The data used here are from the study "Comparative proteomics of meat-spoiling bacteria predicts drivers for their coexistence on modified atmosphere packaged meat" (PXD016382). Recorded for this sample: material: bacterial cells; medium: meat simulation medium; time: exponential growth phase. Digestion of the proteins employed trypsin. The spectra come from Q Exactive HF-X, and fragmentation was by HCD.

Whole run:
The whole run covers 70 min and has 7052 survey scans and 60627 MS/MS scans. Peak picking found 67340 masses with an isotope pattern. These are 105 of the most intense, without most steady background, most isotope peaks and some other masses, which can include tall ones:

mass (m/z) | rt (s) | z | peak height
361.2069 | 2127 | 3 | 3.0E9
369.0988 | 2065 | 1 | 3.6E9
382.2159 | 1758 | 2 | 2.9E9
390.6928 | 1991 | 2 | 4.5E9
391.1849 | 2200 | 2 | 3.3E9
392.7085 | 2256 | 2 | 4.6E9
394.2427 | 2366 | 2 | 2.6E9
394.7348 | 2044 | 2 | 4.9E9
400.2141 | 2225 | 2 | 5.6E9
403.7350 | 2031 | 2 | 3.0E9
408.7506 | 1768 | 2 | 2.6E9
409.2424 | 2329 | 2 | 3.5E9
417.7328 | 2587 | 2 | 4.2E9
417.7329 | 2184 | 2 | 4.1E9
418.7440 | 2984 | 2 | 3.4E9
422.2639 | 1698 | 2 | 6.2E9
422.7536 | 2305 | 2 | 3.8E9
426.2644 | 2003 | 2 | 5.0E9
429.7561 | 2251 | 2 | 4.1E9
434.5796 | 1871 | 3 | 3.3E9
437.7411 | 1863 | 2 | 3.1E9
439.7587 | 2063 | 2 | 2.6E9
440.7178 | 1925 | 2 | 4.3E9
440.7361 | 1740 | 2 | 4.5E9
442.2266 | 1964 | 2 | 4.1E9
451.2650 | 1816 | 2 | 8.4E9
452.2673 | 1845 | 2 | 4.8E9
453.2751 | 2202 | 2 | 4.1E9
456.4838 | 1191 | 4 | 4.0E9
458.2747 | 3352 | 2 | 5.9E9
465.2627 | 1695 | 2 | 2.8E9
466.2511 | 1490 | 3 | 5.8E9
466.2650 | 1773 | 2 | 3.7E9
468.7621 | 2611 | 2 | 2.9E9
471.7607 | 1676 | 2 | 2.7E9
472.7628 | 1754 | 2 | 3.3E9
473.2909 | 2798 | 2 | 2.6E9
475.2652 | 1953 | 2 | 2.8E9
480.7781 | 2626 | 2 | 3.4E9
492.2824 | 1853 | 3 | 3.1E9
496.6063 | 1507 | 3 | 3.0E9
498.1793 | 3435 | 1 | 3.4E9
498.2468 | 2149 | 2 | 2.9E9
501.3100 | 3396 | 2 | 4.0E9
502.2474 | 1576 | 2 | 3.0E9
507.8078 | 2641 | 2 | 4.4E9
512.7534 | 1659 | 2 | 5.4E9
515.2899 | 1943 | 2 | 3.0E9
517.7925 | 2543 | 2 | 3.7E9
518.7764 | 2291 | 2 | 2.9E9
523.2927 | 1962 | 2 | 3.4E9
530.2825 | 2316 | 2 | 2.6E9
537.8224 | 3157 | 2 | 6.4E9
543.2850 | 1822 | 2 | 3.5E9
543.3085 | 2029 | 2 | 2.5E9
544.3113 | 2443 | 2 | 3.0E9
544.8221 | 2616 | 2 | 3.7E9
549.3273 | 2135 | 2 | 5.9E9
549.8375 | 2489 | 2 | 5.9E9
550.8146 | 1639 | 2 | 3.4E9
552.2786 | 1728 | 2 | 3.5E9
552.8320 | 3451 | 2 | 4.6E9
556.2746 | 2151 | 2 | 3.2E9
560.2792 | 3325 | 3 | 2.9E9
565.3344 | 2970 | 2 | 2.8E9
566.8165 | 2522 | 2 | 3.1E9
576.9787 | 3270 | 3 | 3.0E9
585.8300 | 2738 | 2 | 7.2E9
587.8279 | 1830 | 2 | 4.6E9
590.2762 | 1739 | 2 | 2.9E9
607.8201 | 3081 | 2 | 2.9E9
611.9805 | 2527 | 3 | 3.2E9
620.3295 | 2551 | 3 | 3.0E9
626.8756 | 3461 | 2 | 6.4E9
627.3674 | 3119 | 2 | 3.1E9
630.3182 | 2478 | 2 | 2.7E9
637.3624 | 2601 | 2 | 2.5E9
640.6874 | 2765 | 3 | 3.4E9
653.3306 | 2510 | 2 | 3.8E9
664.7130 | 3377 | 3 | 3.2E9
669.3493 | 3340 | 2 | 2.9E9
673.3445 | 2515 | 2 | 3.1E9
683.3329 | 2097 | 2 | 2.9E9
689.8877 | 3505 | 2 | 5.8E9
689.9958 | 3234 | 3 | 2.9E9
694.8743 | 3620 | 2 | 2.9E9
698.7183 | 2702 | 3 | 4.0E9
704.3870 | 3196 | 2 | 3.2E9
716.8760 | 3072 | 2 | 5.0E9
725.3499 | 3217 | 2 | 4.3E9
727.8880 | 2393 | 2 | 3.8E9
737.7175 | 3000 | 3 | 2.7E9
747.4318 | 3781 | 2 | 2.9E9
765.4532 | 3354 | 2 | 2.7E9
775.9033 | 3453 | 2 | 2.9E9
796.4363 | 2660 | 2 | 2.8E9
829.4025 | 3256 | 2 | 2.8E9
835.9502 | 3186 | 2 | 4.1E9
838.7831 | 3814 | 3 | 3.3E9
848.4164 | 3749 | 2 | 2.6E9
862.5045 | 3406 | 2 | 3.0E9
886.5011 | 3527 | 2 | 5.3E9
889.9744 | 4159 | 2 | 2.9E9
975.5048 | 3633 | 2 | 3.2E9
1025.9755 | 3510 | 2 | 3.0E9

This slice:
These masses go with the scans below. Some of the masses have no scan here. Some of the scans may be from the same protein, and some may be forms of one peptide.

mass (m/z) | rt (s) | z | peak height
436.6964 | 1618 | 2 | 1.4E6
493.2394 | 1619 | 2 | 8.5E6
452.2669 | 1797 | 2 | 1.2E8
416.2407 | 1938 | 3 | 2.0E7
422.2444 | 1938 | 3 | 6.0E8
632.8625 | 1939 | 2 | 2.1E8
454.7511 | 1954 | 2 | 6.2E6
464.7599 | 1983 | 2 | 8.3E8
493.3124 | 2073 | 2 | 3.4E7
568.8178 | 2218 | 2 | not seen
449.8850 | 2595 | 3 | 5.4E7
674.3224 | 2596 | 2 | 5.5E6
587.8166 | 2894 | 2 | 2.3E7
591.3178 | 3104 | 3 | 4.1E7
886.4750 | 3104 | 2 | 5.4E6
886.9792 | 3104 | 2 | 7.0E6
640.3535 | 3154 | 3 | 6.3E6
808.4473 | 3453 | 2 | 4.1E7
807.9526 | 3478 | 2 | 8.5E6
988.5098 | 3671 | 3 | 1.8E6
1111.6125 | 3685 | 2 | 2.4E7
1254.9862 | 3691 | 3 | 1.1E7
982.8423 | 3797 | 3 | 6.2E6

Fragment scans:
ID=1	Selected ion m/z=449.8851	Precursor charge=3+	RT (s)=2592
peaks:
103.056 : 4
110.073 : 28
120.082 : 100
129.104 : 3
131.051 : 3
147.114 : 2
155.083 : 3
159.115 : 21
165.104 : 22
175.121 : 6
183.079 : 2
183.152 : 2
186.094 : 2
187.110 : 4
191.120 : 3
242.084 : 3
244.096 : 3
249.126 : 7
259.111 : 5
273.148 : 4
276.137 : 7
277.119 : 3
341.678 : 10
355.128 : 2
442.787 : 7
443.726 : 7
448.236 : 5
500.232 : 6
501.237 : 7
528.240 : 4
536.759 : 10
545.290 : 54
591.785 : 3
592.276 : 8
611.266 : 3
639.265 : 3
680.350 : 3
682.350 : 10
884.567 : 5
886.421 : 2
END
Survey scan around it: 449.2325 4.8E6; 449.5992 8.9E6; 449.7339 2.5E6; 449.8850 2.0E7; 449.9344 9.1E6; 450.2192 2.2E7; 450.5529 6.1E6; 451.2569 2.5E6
Top candidate: FQADGFHPSWR (firm, 99%)
Source protein: Ribose-5-phosphate isomerase A (rpiA, A0ABS7V1B4)
Fragment ions: 110.07 [immonium H]; 120.08 [immonium F]; 175.12 [y1+]; 244.10 [int ADG]; 259.11 [b2-NH3+]; 273.15 [y4++]; 276.14 [b2+]; 341.68 [y5++]; 443.73 [y7++]; 448.24 [y3+]; 501.24 [y8++]; 528.24 [y9-NH3++]; 536.76 [y9++]; 545.29 [y4+]; 591.79 [y10-H2O++]; 592.28 [y10-NH3++]; 682.35 [y5+]

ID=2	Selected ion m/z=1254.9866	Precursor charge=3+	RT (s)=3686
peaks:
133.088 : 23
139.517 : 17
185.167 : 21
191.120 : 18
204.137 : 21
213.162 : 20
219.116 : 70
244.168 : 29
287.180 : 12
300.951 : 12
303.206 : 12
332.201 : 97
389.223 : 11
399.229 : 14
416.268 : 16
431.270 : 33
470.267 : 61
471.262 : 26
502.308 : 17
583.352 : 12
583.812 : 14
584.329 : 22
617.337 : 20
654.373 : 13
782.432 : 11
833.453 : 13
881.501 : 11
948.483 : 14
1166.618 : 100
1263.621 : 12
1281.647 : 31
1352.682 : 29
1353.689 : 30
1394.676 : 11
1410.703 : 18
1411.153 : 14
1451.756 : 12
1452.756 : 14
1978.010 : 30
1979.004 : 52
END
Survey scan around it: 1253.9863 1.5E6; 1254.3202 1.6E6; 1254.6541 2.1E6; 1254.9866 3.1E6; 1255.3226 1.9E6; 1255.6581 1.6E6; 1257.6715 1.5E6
Top candidate: unknown

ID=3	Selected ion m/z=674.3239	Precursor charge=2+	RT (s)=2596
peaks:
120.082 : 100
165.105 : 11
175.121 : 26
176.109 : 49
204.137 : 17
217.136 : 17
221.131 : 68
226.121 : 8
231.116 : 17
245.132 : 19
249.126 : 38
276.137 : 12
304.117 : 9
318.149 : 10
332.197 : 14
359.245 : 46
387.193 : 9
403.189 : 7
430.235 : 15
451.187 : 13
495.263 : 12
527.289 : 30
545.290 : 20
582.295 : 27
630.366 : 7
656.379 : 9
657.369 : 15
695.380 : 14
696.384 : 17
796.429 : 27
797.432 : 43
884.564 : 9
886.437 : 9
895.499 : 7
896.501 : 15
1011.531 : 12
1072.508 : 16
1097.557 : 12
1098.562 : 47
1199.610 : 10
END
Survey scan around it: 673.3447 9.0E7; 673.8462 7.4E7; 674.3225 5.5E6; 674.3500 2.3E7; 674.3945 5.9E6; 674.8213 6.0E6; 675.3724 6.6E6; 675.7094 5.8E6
Same neutral mass as scan 1, at another charge and at about the same time. Recurring here: that scan's b2+, y1+ and y4+.
Top candidate: FQADGFHPSWR (good, 90%)
Source protein: Ribose-5-phosphate isomerase A (rpiA, A0ABS7V1B4)
Fragment ions: 120.08 [immonium F]; 175.12 [y1+]; 276.14 [b2+]; 545.29 [y4+]; 886.44 [y7+]; 1072.51 [y9+]
Probably mixed in: FTSDVTLSYQGK, charge 2, m/z 673.34; its peaks: 204.14 [y2+]; 249.13 [b2+]; 332.20 [y3+]; 451.19 [b4+]; 495.26 [y4+]; 582.30 [y5+]; 695.38 [y6+]; 796.43 [y7+]; 895.50 [y8+]; 1097.56 [y10+]

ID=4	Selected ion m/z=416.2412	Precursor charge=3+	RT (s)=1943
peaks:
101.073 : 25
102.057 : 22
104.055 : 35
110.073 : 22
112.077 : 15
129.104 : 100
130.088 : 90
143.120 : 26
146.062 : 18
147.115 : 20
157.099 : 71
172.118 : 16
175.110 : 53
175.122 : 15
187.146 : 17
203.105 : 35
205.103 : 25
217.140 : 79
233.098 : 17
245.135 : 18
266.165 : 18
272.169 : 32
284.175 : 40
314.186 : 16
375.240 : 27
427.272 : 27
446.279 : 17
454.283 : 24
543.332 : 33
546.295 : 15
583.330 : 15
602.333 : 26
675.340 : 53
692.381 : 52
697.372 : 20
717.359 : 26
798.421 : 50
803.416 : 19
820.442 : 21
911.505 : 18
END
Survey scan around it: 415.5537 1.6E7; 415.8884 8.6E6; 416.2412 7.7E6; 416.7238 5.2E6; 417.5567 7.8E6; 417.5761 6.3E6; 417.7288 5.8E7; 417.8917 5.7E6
Top candidate: KGAGIQAT[-18.0106]YTVR (speculative, 35%)
Source protein: Large ribosomal subunit protein bL19 (rplS, A0AB35FYD0), if the peptide is right
Fragment ions: 101.07 [immonium Q]; 175.12 [y1+]; 314.19 [b4+]; 375.24 [y3+]; 427.27 [b5+]; 692.38 [y6+]; 803.42 [y7-NH3+]; 820.44 [y7+]

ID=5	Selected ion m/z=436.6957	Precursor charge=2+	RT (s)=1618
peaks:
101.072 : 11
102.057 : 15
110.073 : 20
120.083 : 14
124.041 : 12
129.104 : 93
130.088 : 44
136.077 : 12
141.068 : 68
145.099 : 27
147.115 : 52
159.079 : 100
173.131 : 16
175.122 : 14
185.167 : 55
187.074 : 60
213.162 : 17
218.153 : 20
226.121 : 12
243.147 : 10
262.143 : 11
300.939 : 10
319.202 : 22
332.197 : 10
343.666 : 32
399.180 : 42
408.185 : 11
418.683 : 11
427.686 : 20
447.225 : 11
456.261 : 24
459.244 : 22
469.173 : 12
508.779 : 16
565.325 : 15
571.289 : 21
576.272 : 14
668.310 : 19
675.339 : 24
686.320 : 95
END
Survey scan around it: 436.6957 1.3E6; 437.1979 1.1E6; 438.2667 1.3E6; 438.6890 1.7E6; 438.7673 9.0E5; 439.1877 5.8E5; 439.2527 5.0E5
Top candidate: GEDDHTAK (firm, 99%)
Source protein: Ribose-5-phosphate isomerase A (rpiA, A0ABS7V1B4)
Fragment ions: 102.06 [immonium E]; 110.07 [immonium H]; 129.10 [y1-H2O+]; 130.09 [y1-NH3+]; 147.12 [y1+]; 159.08 [a2+]; 187.07 [b2+]; 218.15 [y2+]; 319.20 [y3+]; 343.67 [y6++]; 399.18 [y7-H2O++]; 408.19 [y7++]; 427.69 [parent-H2O++]; 456.26 [y4+]; 469.17 [int DDHT]; 571.29 [y5+]; 668.31 [y6-H2O+]; 686.32 [y6+]

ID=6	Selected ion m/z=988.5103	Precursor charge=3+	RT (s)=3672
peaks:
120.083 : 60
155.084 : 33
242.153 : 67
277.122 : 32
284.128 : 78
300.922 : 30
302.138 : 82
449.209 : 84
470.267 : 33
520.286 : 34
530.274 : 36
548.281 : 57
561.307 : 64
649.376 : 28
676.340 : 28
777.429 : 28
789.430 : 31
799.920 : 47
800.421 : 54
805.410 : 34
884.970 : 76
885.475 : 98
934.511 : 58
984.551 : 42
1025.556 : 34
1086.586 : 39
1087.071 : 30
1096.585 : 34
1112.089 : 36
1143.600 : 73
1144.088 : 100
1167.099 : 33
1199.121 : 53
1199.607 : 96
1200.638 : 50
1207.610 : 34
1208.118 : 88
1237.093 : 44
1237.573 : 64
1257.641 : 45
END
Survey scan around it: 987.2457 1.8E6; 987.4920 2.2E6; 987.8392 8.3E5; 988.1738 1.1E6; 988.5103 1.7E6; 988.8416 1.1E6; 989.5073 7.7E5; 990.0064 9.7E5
Top candidate: ATEFVQN[+0.9840]GM[+15.9949]VVGIGSGSTIAHVIDSLGER selected as M+2 (good, 85%)
Source protein: Ribose-5-phosphate isomerase A (rpiA, A0ABS7V1B4)
Fragment ions: 120.08 [immonium F]; 155.08 [b2-H2O+]; 284.13 [b3-H2O+]; 302.14 [b3+]; 449.21 [b4+]; 520.29 [a5+]; 530.27 [b5-H2O+]; 548.28 [b5+]; 561.31 [y5+]; 676.34 [b6+]; 789.43 [y7+]; 799.92 [y16++]; 800.42 [y16++ iso1]; 884.97 [y18++]; 885.48 [y18++ iso1]; 934.51 [y19++]; 1025.56 [y9+]; 1096.59 [y10+]; 1143.60 [b23++]; 1207.61 [y24++]; 1208.12 [y24++ iso1]

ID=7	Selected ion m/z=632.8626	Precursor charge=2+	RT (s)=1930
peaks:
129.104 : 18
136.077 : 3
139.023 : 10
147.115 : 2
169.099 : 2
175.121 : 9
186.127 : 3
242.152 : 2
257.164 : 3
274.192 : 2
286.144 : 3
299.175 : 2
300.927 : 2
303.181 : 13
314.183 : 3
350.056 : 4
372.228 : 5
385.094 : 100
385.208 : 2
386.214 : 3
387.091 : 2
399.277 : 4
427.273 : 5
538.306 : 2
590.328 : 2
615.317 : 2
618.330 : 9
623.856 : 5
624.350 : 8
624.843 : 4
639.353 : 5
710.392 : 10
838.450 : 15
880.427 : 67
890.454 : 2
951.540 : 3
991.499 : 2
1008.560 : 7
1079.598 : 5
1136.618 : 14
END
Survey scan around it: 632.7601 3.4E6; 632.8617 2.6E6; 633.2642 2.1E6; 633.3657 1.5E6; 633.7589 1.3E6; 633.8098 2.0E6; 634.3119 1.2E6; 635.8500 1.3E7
Top candidate: KGAGIQATYTVR (firm, 99%)
Source protein: Large ribosomal subunit protein bL19 (rplS, A0AB35FYD0)
Fragment ions: 136.08 [immonium Y]; 169.10 [b2-NH3+]; 175.12 [y1+]; 186.13 [b2+]; 242.15 [int AGI]; 257.16 [b3+]; 274.19 [y2+]; 299.18 [int GIQ]; 314.18 [b4+]; 399.28 [a5+]; 427.27 [b5+]; 538.31 [y4+]; 623.86 [parent-H2O++]; 624.35 [parent-NH3++]; 639.35 [y5+]; 710.39 [y6+]; 838.45 [y7+]; 951.54 [y8+]; 1008.56 [y9+]; 1079.60 [y10+]; 1136.62 [y11+]

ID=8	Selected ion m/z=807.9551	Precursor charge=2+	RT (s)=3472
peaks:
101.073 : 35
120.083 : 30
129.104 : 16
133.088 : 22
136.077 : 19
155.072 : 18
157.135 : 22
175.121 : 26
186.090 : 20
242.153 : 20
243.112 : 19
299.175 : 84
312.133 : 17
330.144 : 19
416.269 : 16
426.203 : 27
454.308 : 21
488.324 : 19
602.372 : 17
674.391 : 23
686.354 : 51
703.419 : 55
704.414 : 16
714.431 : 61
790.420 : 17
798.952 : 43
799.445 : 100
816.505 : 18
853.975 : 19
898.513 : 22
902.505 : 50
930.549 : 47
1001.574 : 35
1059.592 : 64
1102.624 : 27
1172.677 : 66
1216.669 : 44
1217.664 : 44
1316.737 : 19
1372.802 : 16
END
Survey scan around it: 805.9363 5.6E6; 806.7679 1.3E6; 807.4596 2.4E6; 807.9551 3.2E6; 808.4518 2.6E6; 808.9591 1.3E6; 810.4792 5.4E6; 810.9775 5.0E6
Top candidate: QNSILENITSVQLR (firm, 99%)
Source protein: Large ribosomal subunit protein bL19 (rplS, A0AB35FYD0)
Fragment ions: 101.07 [a1+]; 175.12 [y1+]; 242.15 [int QL]; 243.11 [b2+]; 312.13 [b3-H2O+]; 330.14 [b3+]; 416.27 [y3+]; 426.20 [b4-NH3+]; 602.37 [y5+]; 703.42 [y6+]; 798.95 [parent-H2O++]; 799.45 [parent-NH3++]; 816.51 [y7+]; 930.55 [y8+]; 1059.59 [y9+]; 1172.68 [y10+]; 1372.80 [y12+]

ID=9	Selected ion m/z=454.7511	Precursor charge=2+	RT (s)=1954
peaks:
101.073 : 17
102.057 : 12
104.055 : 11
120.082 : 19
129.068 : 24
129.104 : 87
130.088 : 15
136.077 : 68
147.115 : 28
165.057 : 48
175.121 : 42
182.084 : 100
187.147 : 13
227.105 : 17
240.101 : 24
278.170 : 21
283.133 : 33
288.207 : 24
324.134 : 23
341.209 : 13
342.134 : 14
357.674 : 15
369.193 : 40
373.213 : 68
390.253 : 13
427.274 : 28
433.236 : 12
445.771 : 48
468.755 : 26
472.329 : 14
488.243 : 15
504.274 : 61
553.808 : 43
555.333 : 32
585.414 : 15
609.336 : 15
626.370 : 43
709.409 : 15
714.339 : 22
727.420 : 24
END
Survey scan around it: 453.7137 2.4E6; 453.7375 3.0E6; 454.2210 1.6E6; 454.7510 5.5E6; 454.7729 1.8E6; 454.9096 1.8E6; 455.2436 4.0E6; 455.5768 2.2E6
Relative to scan 7, this peptide measures about 356.22 Da lighter. The peaks in common include that scan's b5+. Moved by the same mass: scan 7's y4+ to 182.08 (y1+ here), y5+ to 283.13 (y2+ here).
Top candidate: KGAGIQATY (firm, 98%)
Source protein: Large ribosomal subunit protein bL19 (rplS, A0AB35FYD0)
Fragment ions: 101.07 [immonium Q]; 136.08 [immonium Y]; 182.08 [y1+]; 278.17 [b6++]; 283.13 [y2+]; 427.27 [b5+]; 555.33 [b6+]; 626.37 [b7+]; 709.41 [b8-H2O+]; 727.42 [b8+]

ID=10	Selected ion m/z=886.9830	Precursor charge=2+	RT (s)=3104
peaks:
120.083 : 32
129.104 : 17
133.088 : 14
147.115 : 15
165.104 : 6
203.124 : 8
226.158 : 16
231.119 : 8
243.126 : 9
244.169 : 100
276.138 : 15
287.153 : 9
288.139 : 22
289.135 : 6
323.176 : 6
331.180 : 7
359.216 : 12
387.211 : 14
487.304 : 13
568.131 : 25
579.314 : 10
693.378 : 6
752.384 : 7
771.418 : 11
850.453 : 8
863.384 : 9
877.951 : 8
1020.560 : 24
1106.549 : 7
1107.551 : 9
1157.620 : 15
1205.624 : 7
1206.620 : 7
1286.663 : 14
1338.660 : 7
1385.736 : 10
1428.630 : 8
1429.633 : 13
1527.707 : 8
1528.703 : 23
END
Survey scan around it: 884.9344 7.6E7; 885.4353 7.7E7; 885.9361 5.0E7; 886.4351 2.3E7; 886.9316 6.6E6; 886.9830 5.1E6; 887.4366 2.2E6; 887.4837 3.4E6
Top candidate: MVGVVEHGLFTDVVNR selected as M+1 (good, 90%)
Source protein: Ribose-5-phosphate isomerase A (rpiA, A0ABS7V1B4)
Fragment ions: 120.08 [immonium F]; 203.12 [a2+]; 231.12 [b2+]; 288.14 [b3+]; 359.22 [a4+]; 387.21 [b4+]; 487.30 [y4+]; 579.31 [y10++]; 752.38 [b7+]; 771.42 [y14++]; 850.45 [y7+]; 877.95 [parent-NH3++]; 1020.56 [y9+]; 1157.62 [y10+]; 1286.66 [y11+]; 1385.74 [y12+]

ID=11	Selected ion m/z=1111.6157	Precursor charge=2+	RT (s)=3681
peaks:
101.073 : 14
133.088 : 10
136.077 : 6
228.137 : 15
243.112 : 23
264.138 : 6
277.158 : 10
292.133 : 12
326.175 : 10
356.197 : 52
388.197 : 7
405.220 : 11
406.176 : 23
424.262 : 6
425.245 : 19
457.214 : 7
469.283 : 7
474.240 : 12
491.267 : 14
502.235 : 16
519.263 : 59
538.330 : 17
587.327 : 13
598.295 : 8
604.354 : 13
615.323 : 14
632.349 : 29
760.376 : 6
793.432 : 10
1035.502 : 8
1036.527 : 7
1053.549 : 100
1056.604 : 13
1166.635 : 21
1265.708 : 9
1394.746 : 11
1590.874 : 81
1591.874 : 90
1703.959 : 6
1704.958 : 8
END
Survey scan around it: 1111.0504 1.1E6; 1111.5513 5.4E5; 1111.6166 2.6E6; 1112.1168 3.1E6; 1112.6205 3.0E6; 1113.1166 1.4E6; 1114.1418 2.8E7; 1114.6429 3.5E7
Top candidate: LNQYLPVEVIPYGSNQLFK (firm, 99%)
Source protein: Ribose-5-phosphate isomerase A (rpiA, A0ABS7V1B4)
Fragment ions: 101.07 [immonium Q]; 136.08 [immonium Y]; 228.14 [b2+]; 243.11 [int NQ]; 264.14 [int QY-CO]; 277.16 [y2-NH3+]; 292.13 [int QY]; 326.18 [int PVE]; 356.20 [b3+]; 405.22 [int QYL]; 406.18 [int NQY]; 425.25 [int PVEV]; 491.27 [a4+]; 502.24 [b4-NH3+]; 519.26 [b4+]; 538.33 [int PVEVI]; 604.35 [a5+]; 615.32 [b5-NH3+]; 632.35 [b5+]; 793.43 [y7+]; 1036.53 [y9-NH3+]; 1053.55 [y9+]; 1166.64 [y10+]; 1265.71 [y11+]; 1394.75 [y12+]; 1590.87 [y14+]; 1591.87 [y14+ iso1]; 1703.96 [y15+]; 1704.96 [y15+ iso1]

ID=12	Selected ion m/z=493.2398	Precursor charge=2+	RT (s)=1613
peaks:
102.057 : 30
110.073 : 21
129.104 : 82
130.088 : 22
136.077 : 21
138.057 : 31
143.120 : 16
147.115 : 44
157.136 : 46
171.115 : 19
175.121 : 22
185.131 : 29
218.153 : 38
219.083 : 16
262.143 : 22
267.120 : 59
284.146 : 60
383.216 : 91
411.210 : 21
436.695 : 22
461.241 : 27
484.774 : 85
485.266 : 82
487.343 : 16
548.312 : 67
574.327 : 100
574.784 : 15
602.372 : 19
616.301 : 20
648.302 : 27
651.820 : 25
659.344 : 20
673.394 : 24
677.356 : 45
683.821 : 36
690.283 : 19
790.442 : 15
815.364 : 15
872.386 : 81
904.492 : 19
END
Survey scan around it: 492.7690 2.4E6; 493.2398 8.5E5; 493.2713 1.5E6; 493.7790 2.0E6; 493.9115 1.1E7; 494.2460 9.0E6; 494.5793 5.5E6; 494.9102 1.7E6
Top candidate: IGEDDHTAK (firm, 98%)
Source protein: Ribose-5-phosphate isomerase A (rpiA, A0ABS7V1B4)
Fragment ions: 102.06 [immonium E]; 110.07 [immonium H]; 129.10 [y1-H2O+]; 130.09 [y1-NH3+]; 143.12 [a2+]; 147.12 [y1+]; 171.12 [b2+]; 218.15 [y2+]; 436.70 [y8++]; 815.36 [y7+]; 872.39 [y8+]

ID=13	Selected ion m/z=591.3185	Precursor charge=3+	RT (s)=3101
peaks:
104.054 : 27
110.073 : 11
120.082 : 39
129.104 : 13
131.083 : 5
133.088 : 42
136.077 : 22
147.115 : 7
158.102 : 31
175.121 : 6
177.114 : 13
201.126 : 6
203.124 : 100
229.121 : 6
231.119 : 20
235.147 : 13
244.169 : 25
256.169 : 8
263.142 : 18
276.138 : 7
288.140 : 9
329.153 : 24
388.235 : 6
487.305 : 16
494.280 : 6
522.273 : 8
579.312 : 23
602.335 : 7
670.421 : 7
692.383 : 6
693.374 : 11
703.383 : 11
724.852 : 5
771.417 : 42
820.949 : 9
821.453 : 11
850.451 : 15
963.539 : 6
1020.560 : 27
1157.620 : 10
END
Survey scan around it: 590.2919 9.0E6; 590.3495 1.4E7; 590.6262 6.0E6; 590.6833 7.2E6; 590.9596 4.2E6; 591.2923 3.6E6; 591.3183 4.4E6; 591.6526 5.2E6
Top candidate: MVGVVEHGLFTDVVNR (firm, 99%)
Source protein: Ribose-5-phosphate isomerase A (rpiA, A0ABS7V1B4)
Fragment ions: 104.05 [immonium M]; 110.07 [immonium H]; 120.08 [immonium F]; 175.12 [y1+]; 201.13 [int VE-CO]; 203.12 [a2+]; 229.12 [int VE]; 231.12 [b2+]; 256.17 [int VGV]; 288.14 [b3+]; 388.24 [y3+]; 487.31 [y4+]; 579.31 [y10++]; 602.34 [y5+]; 693.37 [y12++]; 703.38 [y6+]; 771.42 [y14++]; 820.95 [y15++]; 821.45 [y15++ iso1]; 850.45 [y7+]; 963.54 [y8+]; 1020.56 [y9+]; 1157.62 [y10+]

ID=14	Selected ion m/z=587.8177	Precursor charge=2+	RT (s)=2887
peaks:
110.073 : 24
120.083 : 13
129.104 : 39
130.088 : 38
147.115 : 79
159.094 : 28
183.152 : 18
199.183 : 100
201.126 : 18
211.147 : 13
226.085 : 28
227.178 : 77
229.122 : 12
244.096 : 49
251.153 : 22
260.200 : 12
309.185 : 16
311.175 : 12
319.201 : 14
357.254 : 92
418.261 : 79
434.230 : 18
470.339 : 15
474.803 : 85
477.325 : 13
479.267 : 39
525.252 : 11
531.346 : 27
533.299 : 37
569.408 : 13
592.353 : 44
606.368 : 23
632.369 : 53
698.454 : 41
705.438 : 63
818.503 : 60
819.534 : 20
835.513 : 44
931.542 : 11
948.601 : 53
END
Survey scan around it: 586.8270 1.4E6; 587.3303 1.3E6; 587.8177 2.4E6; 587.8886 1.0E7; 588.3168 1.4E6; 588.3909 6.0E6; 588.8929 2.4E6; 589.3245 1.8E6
Top candidate: ENIWVVDATK (firm, 99%)
Source protein: Ribose-5-phosphate isomerase A (rpiA, A0ABS7V1B4)
Fragment ions: 129.10 [y1-H2O+]; 130.09 [y1-NH3+]; 147.12 [y1+]; 159.09 [immonium W]; 226.09 [b2-H2O+]; 244.10 [b2+]; 319.20 [y3+]; 434.23 [y4+]; 525.25 [b4-H2O+]; 533.30 [y5+]; 632.37 [y6+]; 931.54 [y8+]
Probably mixed in: IILHEVIPIK, charge 2, m/z 587.89; its peaks: 227.18 [b2+]; 260.20 [y2+]; 357.25 [y3+]; 470.34 [y4+]; 477.33 [b4+]; 569.41 [y5+]; 606.37 [b5+]; 698.45 [y6+]; 705.44 [b6+]; 835.51 [y7+]; 948.60 [y8+]

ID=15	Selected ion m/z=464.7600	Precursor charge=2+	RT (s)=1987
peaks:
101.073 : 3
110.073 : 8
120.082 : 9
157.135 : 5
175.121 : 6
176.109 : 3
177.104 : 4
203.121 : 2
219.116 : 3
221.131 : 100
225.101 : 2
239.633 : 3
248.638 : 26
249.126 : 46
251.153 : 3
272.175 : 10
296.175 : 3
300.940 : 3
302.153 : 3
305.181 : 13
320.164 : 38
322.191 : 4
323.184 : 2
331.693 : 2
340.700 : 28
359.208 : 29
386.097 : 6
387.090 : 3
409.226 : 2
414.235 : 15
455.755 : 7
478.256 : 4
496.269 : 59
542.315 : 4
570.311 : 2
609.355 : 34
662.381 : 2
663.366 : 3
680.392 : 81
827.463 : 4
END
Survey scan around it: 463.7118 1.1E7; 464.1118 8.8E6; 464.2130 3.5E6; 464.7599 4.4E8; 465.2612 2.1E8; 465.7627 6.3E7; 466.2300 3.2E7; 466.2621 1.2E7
Top candidate: TFALHSPR (firm, 99%)
Source protein: Large ribosomal subunit protein bL19 (rplS, A0AB35FYD0)
Fragment ions: 110.07 [immonium H]; 120.08 [immonium F]; 175.12 [y1+]; 219.12 [int FA]; 221.13 [a2+]; 225.10 [int HS]; 239.63 [y4-H2O++]; 248.64 [y4++]; 249.13 [b2+]; 251.15 [int LH]; 272.18 [y2+]; 296.18 [y5-H2O++]; 302.15 [b3-H2O+]; 305.18 [y5++]; 320.16 [b3+]; 322.19 [int ALH]; 331.69 [y6-H2O++]; 340.70 [y6++]; 359.21 [y3+]; 409.23 [int ALHS]; 414.24 [y7++]; 455.76 [parent-H2O++]; 478.26 [y4-H2O+]; 496.27 [y4+]; 542.32 [a5+]; 570.31 [b5+]; 609.36 [y5+]; 662.38 [y6-H2O+]; 663.37 [y6-NH3+]; 680.39 [y6+]; 827.46 [y7+]

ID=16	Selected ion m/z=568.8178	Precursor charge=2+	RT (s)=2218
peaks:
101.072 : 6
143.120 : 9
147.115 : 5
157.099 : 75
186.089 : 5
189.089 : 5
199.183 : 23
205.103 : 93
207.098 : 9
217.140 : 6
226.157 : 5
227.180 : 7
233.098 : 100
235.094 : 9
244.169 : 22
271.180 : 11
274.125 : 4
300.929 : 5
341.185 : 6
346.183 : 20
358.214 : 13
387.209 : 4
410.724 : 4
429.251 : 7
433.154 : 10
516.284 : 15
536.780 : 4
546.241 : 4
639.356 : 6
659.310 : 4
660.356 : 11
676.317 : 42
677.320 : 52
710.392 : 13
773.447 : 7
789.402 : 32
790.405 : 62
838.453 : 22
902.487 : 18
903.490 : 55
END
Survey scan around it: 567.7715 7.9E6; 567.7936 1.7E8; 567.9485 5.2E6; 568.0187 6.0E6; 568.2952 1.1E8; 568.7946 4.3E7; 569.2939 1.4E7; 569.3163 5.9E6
Against scan 7, this peptide measures about 128.09 Da lighter. Shared peaks include scan 7's y5+, y6+ and y7+. Moved by the same mass: scan 7's b4+ to 186.09 (b3+ here).
Top candidate: GAGIQATYTVR (good, 90%)
Source protein: Large ribosomal subunit protein bL19 (rplS, A0AB35FYD0)
Fragment ions: 101.07 [a2+]; 186.09 [b3+]; 358.21 [y3-NH3+]; 410.72 [y7-H2O++]; 639.36 [y5+]; 710.39 [y6+]; 838.45 [y7+]

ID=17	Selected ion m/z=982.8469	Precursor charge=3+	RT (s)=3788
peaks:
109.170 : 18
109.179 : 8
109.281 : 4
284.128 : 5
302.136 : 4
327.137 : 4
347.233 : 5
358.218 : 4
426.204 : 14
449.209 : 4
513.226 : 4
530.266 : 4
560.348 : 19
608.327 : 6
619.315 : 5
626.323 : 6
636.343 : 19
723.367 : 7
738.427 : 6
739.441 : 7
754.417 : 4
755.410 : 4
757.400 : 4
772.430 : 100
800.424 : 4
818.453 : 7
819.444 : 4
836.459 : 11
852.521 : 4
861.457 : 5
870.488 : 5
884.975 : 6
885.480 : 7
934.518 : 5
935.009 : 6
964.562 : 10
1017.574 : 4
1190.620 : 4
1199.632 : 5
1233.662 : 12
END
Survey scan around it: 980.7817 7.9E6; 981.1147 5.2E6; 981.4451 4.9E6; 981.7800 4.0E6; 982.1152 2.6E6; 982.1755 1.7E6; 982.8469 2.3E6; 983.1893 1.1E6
Top candidate: ATEFVQNGMVVGIGSGSTIAHVIDSLGER selected as M+2 (speculative, 35%) / ATEFVQN[+0.9840]GMVVGIGSGSTIAHVIDSLGER selected as M+1 (speculative, 5%)
The 1 Da shift has two readings: isotope or deamidation.
Source protein: Ribose-5-phosphate isomerase A (rpiA, A0ABS7V1B4), if the peptide is right
Fragment ions (top candidate): 284.13 [b3-H2O+]; 302.14 [b3+]; 449.21 [b4+]; 530.27 [b5-H2O+]; 884.98 [y18++]; 885.48 [y18++ iso1]; 1190.62 [y24-NH3++]

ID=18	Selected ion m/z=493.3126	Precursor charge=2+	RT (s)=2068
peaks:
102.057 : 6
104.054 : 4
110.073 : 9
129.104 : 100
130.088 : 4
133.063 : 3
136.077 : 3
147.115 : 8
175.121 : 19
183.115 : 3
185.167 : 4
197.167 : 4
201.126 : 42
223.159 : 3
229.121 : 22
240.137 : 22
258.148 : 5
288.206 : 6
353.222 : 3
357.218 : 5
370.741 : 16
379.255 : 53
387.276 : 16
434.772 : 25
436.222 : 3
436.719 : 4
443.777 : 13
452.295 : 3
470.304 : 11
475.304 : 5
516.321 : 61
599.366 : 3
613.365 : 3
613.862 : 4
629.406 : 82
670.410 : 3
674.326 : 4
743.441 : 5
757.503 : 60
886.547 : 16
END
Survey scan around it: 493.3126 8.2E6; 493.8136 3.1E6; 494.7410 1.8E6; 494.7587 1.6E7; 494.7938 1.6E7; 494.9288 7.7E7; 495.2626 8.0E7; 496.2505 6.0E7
Top candidate: VEKIEVIR (firm, 99%)
Source protein: Large ribosomal subunit protein bL19 (rplS, A0AB35FYD0)
Fragment ions: 102.06 [immonium E]; 175.12 [y1+]; 201.13 [a2+]; 229.12 [b2+]; 240.14 [int EK-H2O]; 258.15 [int EK]; 288.21 [y2+]; 357.22 [b3+]; 370.74 [y6-NH3++]; 379.26 [y6++]; 387.28 [y3+]; 434.77 [y7-H2O++]; 443.78 [y7++]; 452.30 [b4-H2O+]; 470.30 [b4+]; 516.32 [y4+]; 629.41 [y5+]; 757.50 [y6+]; 886.55 [y7+]

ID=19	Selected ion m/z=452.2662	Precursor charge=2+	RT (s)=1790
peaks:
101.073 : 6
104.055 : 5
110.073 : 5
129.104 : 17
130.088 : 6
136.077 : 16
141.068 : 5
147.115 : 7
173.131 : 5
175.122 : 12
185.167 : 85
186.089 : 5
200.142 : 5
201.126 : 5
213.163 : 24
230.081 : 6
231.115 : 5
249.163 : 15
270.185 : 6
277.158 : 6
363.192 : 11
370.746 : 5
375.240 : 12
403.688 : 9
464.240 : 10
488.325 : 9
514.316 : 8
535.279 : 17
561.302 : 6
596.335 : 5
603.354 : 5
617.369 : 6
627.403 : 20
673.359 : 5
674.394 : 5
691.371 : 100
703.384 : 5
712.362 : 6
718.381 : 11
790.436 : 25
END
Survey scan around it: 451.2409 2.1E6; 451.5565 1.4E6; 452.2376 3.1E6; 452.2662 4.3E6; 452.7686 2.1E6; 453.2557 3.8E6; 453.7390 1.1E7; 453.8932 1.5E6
Top candidate: IVGVATSEK (firm, 99%)
Source protein: Ribose-5-phosphate isomerase A (rpiA, A0ABS7V1B4)
Fragment ions: 129.10 [y1-H2O+]; 130.09 [y1-NH3+]; 147.12 [y1+]; 185.17 [a2+]; 213.16 [b2+]; 270.19 [b3+]; 363.19 [y3+]; 464.24 [y4+]; 535.28 [y5+]; 673.36 [y7-H2O+]; 691.37 [y7+]; 790.44 [y8+]
Probably mixed in: ANDDITVR, charge 2, m/z 452.24; its peaks: 175.12 [y1+]; 186.09 [b2+]; 375.24 [y3+]; 488.33 [y4+]; 603.35 [y5+]; 718.38 [y6+]

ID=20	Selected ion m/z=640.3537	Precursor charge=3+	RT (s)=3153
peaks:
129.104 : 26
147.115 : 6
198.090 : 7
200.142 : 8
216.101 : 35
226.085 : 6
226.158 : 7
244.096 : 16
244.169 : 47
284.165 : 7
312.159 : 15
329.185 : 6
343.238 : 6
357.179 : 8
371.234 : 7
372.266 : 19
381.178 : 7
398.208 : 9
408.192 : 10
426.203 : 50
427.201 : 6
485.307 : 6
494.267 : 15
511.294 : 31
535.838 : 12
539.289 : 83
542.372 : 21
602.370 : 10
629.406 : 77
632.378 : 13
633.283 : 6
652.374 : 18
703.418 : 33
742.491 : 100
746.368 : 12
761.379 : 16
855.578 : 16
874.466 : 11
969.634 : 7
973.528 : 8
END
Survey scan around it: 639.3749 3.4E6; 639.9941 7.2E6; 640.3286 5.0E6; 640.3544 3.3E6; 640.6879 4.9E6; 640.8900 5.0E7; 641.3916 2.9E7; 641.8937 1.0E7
Top candidate: M[+15.9949]RQNSILENITSVQLR selected as M+1 (tentative, 60%)
Source protein: Large ribosomal subunit protein bL19 (rplS, A0AB35FYD0), if the peptide is right
Fragment ions: 602.37 [y5+]; 633.28 [b5+]; 703.42 [y6+]; 746.37 [b6+]

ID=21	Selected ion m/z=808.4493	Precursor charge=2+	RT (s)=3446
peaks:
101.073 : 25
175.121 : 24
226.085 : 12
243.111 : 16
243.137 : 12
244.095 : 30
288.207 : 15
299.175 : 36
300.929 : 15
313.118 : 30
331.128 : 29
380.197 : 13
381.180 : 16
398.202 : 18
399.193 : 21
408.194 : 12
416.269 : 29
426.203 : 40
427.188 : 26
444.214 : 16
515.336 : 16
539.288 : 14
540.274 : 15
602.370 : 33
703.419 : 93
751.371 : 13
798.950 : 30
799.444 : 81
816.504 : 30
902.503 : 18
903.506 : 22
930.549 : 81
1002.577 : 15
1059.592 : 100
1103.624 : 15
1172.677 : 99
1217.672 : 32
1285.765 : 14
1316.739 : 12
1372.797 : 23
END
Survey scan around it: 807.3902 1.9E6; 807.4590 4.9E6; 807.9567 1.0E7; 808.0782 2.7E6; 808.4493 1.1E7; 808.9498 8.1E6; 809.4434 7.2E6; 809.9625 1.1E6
Compared with scan 8, the neutral mass is about 0.99 Da heavier. Recurring here: that scan's y3+, y5+, y6+, y7+, y8+, y9+, y10+ and y12+. Shifted by that mass: that scan's b2+ to 244.10, b3+ to 331.13.
Top candidate: QN[+0.9840]SILENITSVQLR (firm, 98%)
Source protein: Large ribosomal subunit protein bL19 (rplS, A0AB35FYD0)
Fragment ions: 101.07 [a1+]; 175.12 [y1+]; 226.09 [b2-H2O+]; 243.14 [int LE]; 244.10 [b2+]; 288.21 [y2+]; 313.12 [b3-H2O+]; 331.13 [b3+]; 416.27 [y3+]; 426.20 [b4-H2O+]; 427.19 [b4-NH3+]; 444.21 [b4+]; 515.34 [y4+]; 539.29 [b5-H2O+]; 540.27 [b5-NH3+]; 602.37 [y5+]; 703.42 [y6+]; 799.44 [parent-H2O++]; 816.50 [y7+]; 930.55 [y8+]; 1059.59 [y9+]; 1172.68 [y10+]; 1285.77 [y11+]; 1372.80 [y12+]

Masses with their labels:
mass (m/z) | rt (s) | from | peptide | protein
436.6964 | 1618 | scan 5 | GEDDHTAK | rpiA
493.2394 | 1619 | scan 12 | IGEDDHTAK | rpiA
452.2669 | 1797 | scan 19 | IVGVATSEK | rpiA
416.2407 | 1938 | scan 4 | KGAGIQAT[-18.0106]YTVR (only a guess) | rplS, if the peptide is right
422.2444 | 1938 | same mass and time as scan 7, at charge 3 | KGAGIQATYTVR | rplS
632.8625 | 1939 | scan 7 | KGAGIQATYTVR | rplS
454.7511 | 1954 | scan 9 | KGAGIQATY | rplS
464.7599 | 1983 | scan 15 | TFALHSPR | rplS
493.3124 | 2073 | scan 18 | VEKIEVIR | rplS
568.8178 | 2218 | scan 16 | GAGIQATYTVR | rplS
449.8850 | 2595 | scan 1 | FQADGFHPSWR | rpiA
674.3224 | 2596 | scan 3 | FQADGFHPSWR | rpiA
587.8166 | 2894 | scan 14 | ENIWVVDATK | rpiA
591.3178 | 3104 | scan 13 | MVGVVEHGLFTDVVNR | rpiA
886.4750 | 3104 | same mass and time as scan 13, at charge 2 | MVGVVEHGLFTDVVNR | rpiA
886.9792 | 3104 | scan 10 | MVGVVEHGLFTDVVNR selected as M+1 | rpiA
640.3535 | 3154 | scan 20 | M[+15.9949]RQNSILENITSVQLR selected as M+1 (uncertain) | rplS, if the peptide is right
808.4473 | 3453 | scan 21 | QN[+0.9840]SILENITSVQLR | rplS
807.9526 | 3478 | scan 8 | QNSILENITSVQLR | rplS
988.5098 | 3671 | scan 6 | ATEFVQN[+0.9840]GM[+15.9949]VVGIGSGSTIAHVIDSLGER selected as M+2 | rpiA
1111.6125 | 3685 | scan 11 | LNQYLPVEVIPYGSNQLFK | rpiA
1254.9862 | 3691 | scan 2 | unknown | -
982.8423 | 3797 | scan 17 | ATEFVQNGMVVGIGSGSTIAHVIDSLGER selected as M+2 (only a guess) | rpiA, if the peptide is right

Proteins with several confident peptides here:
- Scans 1, 3, 5, 6, 10, 11, 12, 13, 14 and 19: 8 peptides of Ribose-5-phosphate isomerase A (rpiA, A0ABS7V1B4). These scans cover residues 14-42, 50-58, 115-124, 129-147, 149-159, 196-211 and 214-222 of its 227 residues. Scan 17 may belong here too.
- Scans 7, 8, 9, 15, 16, 18 and 21: 6 peptides of Large ribosomal subunit protein bL19 (rplS, A0AB35FYD0). These scans cover residues 3-16, 53-64 and 75-90 of its 119 residues. Scans 4 and 20 may belong here too.